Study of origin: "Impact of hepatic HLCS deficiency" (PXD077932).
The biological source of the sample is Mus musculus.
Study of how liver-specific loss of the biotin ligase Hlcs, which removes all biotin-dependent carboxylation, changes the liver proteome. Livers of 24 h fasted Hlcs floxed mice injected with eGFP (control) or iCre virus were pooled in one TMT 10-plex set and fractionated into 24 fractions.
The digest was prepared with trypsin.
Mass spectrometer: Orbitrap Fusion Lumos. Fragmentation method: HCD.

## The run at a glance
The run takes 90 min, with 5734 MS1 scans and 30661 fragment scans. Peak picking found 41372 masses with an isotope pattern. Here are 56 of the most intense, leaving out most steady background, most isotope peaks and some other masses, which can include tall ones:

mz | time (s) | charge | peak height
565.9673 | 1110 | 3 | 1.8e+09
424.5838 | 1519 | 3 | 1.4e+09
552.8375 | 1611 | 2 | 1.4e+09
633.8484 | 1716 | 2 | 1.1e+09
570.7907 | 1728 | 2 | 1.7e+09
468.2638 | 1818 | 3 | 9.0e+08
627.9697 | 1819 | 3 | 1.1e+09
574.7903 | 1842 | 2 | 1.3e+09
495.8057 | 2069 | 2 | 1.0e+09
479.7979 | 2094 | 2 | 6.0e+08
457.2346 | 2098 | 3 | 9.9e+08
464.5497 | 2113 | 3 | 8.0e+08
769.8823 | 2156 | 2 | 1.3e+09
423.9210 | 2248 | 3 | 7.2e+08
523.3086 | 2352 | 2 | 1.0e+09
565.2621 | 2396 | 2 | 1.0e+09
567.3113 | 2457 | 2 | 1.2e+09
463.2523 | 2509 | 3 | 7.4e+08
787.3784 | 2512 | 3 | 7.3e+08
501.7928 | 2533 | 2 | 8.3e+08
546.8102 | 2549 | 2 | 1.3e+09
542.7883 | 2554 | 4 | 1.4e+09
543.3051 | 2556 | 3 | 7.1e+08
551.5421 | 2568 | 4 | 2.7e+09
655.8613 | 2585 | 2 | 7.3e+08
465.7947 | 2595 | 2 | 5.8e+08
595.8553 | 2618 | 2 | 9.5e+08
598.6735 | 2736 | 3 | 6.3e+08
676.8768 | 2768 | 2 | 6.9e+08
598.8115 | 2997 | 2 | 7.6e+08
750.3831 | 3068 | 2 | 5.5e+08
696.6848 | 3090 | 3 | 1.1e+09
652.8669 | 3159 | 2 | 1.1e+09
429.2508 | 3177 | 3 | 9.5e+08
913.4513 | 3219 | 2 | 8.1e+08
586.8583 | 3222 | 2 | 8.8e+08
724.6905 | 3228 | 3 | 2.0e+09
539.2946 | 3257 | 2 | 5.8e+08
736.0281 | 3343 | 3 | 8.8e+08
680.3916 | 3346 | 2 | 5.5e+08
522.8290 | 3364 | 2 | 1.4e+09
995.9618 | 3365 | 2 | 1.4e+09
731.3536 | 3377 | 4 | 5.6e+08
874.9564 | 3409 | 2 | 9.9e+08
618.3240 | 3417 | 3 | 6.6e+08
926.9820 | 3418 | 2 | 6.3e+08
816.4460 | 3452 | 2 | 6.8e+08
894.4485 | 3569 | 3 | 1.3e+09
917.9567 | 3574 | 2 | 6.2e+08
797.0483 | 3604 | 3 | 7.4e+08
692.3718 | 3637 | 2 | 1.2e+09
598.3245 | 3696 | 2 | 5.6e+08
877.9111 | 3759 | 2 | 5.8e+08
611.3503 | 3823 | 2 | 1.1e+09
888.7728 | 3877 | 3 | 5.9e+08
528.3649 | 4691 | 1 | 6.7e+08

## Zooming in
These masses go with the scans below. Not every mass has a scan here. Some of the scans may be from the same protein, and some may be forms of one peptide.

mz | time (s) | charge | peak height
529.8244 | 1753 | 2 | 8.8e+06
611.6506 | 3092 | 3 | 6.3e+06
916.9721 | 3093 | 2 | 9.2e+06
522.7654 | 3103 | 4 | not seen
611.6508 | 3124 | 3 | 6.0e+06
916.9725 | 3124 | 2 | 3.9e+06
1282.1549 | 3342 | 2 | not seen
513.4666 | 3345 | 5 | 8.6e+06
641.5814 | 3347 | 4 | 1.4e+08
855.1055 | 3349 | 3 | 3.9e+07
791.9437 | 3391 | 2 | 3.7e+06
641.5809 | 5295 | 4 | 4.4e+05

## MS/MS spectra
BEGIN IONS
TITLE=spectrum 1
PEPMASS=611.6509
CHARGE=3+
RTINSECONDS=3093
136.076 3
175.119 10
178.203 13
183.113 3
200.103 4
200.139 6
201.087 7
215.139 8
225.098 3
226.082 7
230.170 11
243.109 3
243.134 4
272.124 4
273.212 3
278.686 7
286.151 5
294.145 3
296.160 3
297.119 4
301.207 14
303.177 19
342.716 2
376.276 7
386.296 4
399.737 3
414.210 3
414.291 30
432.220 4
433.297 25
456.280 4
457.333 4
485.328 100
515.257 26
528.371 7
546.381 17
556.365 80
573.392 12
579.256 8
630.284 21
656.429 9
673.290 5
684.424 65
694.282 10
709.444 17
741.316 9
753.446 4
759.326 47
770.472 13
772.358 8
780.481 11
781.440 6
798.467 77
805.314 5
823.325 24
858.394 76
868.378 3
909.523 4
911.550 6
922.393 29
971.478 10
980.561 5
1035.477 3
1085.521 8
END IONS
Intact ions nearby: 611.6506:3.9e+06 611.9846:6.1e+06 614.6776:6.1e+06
Annotation: 175.119 is y1 | 303.177 is y2 | 432.220 is y3 | 579.256 is y4 | 694.282 is y5 | 823.325 is y6 | 922.393 is y7 | 1035.477 is y8 | 301.207 is b1 | 414.291 is b2 | 485.328 is b3 | 556.365 is b4 | 684.424 is b5 | 798.467 is b6 | 911.550 is b7 | 286.151 is y2-NH3 | 414.210 is y3-H2O | 515.257 is y4-CH4SO | 759.326 is y6-CH4SO | 805.314 is y6-H2O | 858.394 is y7-CH4SO | 971.478 is y8-CH4SO | 1085.521 is y9-CH4SO | 630.284 is y10-H2O 2+ | 781.440 is b6-NH3 | 273.212 is a1 | 386.296 is a2 | 457.333 is a3 | 528.371 is a4 | 656.429 is a5 | 770.472 is a6 | 200.103 is internal AQ | 243.109 is internal QN | 230.170 is whole tag
Best match: (+229.16)-ALAAQNIVEDM(+15.99)EQR
Assignment confidence: confident
From: UDP-N-acetylhexosamine pyrophosphorylase (Uap1, Q91YN5)

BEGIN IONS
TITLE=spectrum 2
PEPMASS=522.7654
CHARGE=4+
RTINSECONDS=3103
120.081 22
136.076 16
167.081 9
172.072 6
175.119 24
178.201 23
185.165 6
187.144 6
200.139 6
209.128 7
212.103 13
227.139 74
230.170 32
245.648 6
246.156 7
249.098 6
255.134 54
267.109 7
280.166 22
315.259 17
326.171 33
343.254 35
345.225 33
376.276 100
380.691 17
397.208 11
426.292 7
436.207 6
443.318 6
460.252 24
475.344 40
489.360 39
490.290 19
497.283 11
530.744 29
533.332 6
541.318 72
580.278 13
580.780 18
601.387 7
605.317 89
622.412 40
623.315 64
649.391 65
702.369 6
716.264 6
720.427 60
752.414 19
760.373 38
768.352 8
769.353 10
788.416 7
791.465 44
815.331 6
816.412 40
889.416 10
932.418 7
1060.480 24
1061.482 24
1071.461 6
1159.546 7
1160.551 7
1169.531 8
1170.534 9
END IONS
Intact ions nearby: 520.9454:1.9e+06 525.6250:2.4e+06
Annotation: 175.119 is y1 | 246.156 is y2 | 345.225 is y3 | 460.252 is y4 | 623.315 is y5 | 760.373 is y6 | 380.691 is y6 2+ | 889.416 is y7 | 1060.480 is y9 | 530.744 is y9 2+ | 1159.546 is y10 | 580.278 is y10 2+ | 343.254 is b1 | 490.290 is b2 | 605.317 is b3 | 702.369 is b4 | 816.412 is b5 | 436.207 is y7-H2O 2+ | 426.292 is b2-CH4SO | 541.318 is b3-CH4SO | 752.414 is b5-CH4SO | 315.259 is a1 | 788.416 is a5 | 136.076 is immonium Y | 230.170 is whole tag | 580.780 is y10 2+ isotope | 1061.482 is y9 isotope | 1160.551 is y10 isotope
Best match: (+229.16)-IM(+15.99)DPNIVGNEHYDVAR
Assignment confidence: confident
From: ATP synthase F(1) complex catalytic subunit beta, mitochondrial (Atp5f1b, P56480)

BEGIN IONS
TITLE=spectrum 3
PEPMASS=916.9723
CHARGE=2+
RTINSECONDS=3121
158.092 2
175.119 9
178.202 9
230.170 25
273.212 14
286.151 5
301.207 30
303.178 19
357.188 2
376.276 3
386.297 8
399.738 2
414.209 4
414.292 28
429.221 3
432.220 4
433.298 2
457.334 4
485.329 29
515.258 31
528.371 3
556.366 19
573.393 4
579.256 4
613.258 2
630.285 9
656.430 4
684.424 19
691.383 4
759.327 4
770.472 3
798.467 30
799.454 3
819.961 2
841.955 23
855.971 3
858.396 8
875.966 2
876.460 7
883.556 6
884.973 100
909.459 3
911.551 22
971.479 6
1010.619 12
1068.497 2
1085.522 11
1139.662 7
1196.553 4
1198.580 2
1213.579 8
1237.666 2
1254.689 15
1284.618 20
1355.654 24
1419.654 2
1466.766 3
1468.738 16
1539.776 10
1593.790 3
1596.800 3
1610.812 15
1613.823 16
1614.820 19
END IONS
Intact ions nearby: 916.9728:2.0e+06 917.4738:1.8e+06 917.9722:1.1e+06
Same neutral mass as scan 1, in a different charge state and at about the same time. The peaks in common include scan 1's b4, b5, b6, b7, y1, y2, y3 and y4.
Annotation: 175.119 is y1 | 303.178 is y2 | 432.220 is y3 | 579.256 is y4 | 1419.654 is y12 | 301.207 is b1 | 414.292 is b2 | 485.329 is b3 | 556.366 is b4 | 684.424 is b5 | 798.467 is b6 | 911.551 is b7 | 1010.619 is b8 | 1139.662 is b9 | 1254.689 is b10 | 158.092 is y1-NH3 | 286.151 is y2-NH3 | 414.209 is y3-H2O | 515.258 is y4-CH4SO | 759.327 is y6-CH4SO | 858.396 is y7-CH4SO | 971.479 is y8-CH4SO | 1085.522 is y9-CH4SO | 1213.579 is y10-CH4SO | 630.285 is y10-H2O 2+ | 1284.618 is y11-CH4SO | 1355.654 is y12-CH4SO | 1468.738 is y13-CH4SO | 1237.666 is b10-NH3 | 1466.766 is b12-CH4SO | 273.212 is a1 | 386.297 is a2 | 457.334 is a3 | 528.371 is a4 | 656.430 is a5 | 770.472 is a6 | 883.556 is a7 | 884.973 is prec-CH4SO 2+ | 230.170 is whole tag
Best match: (+229.16)-ALAAQNIVEDM(+15.99)EQR
Assignment confidence: confident
From: UDP-N-acetylhexosamine pyrophosphorylase (Uap1, Q91YN5)

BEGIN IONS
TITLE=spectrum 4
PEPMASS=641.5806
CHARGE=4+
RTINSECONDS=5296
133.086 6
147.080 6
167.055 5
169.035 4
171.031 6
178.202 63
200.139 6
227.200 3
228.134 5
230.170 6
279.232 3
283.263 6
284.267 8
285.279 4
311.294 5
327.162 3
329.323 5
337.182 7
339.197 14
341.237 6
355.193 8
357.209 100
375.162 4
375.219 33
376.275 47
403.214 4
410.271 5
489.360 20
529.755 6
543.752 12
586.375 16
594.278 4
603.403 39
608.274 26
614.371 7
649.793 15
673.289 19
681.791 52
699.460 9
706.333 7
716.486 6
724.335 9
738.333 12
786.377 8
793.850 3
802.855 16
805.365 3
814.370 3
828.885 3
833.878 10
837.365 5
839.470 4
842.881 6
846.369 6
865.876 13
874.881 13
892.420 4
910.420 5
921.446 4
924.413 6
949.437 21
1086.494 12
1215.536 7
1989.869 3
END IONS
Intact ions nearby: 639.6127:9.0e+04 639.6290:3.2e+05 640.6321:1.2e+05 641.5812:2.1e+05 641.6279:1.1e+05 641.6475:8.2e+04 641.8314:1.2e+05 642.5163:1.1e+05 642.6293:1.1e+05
Annotation: 376.275 is y1 | 489.360 is y2 | 603.403 is y3 | 716.486 is y4 | 673.289 is b6 | 786.377 is b7 | 949.437 is b8 | 1086.494 is b9 | 543.752 is b9 2+ | 1215.536 is b10 | 608.274 is b10 2+ | 681.791 is b11 2+ | 738.333 is b12 2+ | 802.855 is b13 2+ | 846.369 is b14 2+ | 874.881 is b15 2+ | 924.413 is b16 2+ | 586.375 is y3-NH3 | 699.460 is y4-NH3 | 793.850 is b13-H2O 2+ | 837.365 is b14-H2O 2+ | 865.876 is b15-H2O 2+ | 921.446 is a8 | 200.139 is internal IN-CO | 228.134 is internal IN | 230.170 is whole tag
Best match: TREGNDLYHEM(+15.99)IESGVINLK(+229.16)
Assignment confidence: confident
From: ATP synthase F(1) complex catalytic subunit beta, mitochondrial (Atp5f1b, P56480)

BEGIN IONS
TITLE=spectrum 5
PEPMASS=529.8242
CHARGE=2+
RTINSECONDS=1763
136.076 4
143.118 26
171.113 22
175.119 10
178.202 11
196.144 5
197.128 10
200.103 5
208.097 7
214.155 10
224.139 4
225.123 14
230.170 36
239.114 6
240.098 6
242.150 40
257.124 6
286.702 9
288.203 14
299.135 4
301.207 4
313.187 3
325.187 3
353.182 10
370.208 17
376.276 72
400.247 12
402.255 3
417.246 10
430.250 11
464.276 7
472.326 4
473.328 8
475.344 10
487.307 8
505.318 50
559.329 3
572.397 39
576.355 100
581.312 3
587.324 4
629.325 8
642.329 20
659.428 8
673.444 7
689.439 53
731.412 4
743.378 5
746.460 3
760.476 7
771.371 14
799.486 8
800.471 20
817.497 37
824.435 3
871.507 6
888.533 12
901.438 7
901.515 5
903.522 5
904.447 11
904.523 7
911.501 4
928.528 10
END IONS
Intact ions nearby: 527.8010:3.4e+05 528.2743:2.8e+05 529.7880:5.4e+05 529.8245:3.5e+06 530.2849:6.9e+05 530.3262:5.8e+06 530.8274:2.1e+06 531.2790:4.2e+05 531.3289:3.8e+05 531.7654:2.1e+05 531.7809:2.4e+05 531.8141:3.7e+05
Annotation: 376.276 is y1 | 505.318 is y2 | 576.355 is y3 | 689.439 is y4 | 817.497 is y5 | 242.150 is b2 | 370.208 is b3 | 487.307 is y2-H2O | 559.329 is y3-NH3 | 799.486 is y5-H2O | 800.471 is y5-NH3 | 400.247 is y5-H2O 2+ | 928.528 is y6-NH3 | 464.276 is y6-H2O 2+ | 224.139 is b2-H2O | 225.123 is b2-NH3 | 353.182 is b3-NH3 | 214.155 is a2 | 257.124 is internal QQ | 313.187 is internal QLA | 230.170 is whole tag
Best match: LQQLAEK(+229.16)
Assignment confidence: confident
From: UDP-N-acetylhexosamine pyrophosphorylase (Uap1, Q91YN5) (or a close relative)

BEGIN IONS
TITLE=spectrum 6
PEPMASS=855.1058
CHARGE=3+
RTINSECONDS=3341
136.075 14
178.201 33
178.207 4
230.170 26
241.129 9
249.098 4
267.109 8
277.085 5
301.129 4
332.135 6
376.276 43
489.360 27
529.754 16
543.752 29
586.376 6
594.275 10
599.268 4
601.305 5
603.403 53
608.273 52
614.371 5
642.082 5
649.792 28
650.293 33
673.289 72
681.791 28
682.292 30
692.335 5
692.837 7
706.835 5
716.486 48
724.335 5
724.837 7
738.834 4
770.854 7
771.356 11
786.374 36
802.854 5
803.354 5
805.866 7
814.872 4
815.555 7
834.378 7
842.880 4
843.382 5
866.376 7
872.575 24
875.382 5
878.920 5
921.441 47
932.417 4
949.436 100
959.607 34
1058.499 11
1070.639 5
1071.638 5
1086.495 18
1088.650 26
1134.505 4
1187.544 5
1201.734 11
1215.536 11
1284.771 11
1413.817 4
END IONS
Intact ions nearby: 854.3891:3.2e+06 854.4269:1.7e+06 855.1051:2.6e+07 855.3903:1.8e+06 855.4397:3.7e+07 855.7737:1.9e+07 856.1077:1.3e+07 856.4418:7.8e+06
The same neutral mass as scan 4, in a different charge state, but 33 min earlier. The peaks in common include that scan's b10, b10 2+, b11 2+, b13 2+, y1, y2, y3 and y4.
Annotation: 376.276 is y1 | 489.360 is y2 | 603.403 is y3 | 716.486 is y4 | 815.555 is y5 | 872.575 is y6 | 959.607 is y7 | 1088.650 is y8 | 1201.734 is y9 | 673.289 is b6 | 786.374 is b7 | 949.436 is b8 | 1086.495 is b9 | 543.752 is b9 2+ | 1215.536 is b10 | 608.273 is b10 2+ | 681.791 is b11 2+ | 802.854 is b13 2+ | 586.376 is y3-NH3 | 1070.639 is y8-H2O | 1284.771 is y10-CH4SO | 1413.817 is y11-CH4SO | 241.129 is b2-NH3 | 932.417 is b8-NH3 | 599.268 is b10-H2O 2+ | 921.441 is a8 | 1058.499 is a9 | 1187.544 is a10 | 249.098 is internal HE-H2O | 267.109 is internal HE | 277.085 is internal EM(+15.99) | 301.129 is internal YH | 136.075 is immonium Y | 230.170 is whole tag | 682.292 is b11 2+ isotope | 803.354 is b13 2+ isotope | 1071.638 is y8-H2O isotope
Best match: TREGNDLYHEM(+15.99)IESGVINLK(+229.16)
Assignment confidence: confident
From: ATP synthase F(1) complex catalytic subunit beta, mitochondrial (Atp5f1b, P56480)

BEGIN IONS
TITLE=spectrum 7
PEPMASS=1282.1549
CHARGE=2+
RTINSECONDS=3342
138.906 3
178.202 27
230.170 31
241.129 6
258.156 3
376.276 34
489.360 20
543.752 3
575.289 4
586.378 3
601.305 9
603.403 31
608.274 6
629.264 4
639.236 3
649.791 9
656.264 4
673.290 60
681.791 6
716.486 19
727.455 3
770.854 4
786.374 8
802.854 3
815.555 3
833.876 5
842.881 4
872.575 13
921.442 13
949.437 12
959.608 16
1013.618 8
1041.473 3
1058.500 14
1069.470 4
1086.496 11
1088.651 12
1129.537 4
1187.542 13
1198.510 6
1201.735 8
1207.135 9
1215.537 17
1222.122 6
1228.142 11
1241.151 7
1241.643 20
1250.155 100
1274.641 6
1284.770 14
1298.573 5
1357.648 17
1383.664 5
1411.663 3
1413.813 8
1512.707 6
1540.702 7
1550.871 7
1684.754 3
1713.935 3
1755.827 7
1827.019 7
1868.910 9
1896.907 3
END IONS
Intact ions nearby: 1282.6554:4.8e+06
The same neutral mass as scan 6, at another charge and at about the same time. Shared peaks include scan 6's y2, y3, y4, y5, y6, y7, y8 and y9.
Annotation: 376.276 is y1 | 489.360 is y2 | 603.403 is y3 | 716.486 is y4 | 815.555 is y5 | 872.575 is y6 | 959.608 is y7 | 1088.651 is y8 | 1201.735 is y9 | 258.156 is b2 | 673.290 is b6 | 786.374 is b7 | 949.437 is b8 | 1086.496 is b9 | 1215.537 is b10 | 608.274 is b10 2+ | 681.791 is b11 2+ | 802.854 is b13 2+ | 586.378 is y3-NH3 | 1284.770 is y10-CH4SO | 1413.813 is y11-CH4SO | 1550.871 is y12-CH4SO | 1713.935 is y13-CH4SO | 1827.019 is y14-CH4SO | 241.129 is b2-NH3 | 656.264 is b6-NH3 | 1069.470 is b9-NH3 | 1198.510 is b10-NH3 | 1298.573 is b11-CH4SO | 1411.663 is b12-CH4SO | 1540.702 is b13-CH4SO | 1684.754 is b15-CH4SO | 1896.907 is b17-CH4SO | 921.442 is a8 | 1058.500 is a9 | 1187.542 is a10 | 1250.155 is prec-CH4SO 2+ | 230.170 is whole tag
Best match: TREGNDLYHEM(+15.99)IESGVINLK(+229.16)
Assignment confidence: confident
From: ATP synthase F(1) complex catalytic subunit beta, mitochondrial (Atp5f1b, P56480)

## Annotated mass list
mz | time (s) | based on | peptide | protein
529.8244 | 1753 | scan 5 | LQQLAEK(+229.16) | Uap1 (or a close relative)
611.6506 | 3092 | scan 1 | (+229.16)-ALAAQNIVEDM(+15.99)EQR | Uap1
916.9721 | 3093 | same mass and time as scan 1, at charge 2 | (+229.16)-ALAAQNIVEDM(+15.99)EQR | Uap1
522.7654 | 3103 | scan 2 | (+229.16)-IM(+15.99)DPNIVGNEHYDVAR | Atp5f1b
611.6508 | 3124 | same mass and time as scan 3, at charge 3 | (+229.16)-ALAAQNIVEDM(+15.99)EQR | Uap1
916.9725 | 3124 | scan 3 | (+229.16)-ALAAQNIVEDM(+15.99)EQR | Uap1
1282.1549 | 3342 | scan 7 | TREGNDLYHEM(+15.99)IESGVINLK(+229.16) | Atp5f1b
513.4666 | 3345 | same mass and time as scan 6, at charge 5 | TREGNDLYHEM(+15.99)IESGVINLK(+229.16) | Atp5f1b
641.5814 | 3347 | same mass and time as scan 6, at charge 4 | TREGNDLYHEM(+15.99)IESGVINLK(+229.16) | Atp5f1b
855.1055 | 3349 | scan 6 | TREGNDLYHEM(+15.99)IESGVINLK(+229.16) | Atp5f1b
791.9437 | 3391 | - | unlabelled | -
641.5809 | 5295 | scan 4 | TREGNDLYHEM(+15.99)IESGVINLK(+229.16) | Atp5f1b

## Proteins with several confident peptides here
- Scans 1, 3 and 5: 2 peptides of UDP-N-acetylhexosamine pyrophosphorylase (Uap1, Q91YN5). These scans cover residues 146-152 and 229-242 of its 522 residues. 1 of the peptides could also come from a close relative.
- Scans 2, 4, 6 and 7: 2 peptides of ATP synthase F(1) complex catalytic subunit beta, mitochondrial (Atp5f1b, P56480). These scans cover residues 240-259 and 407-422 of its 529 residues.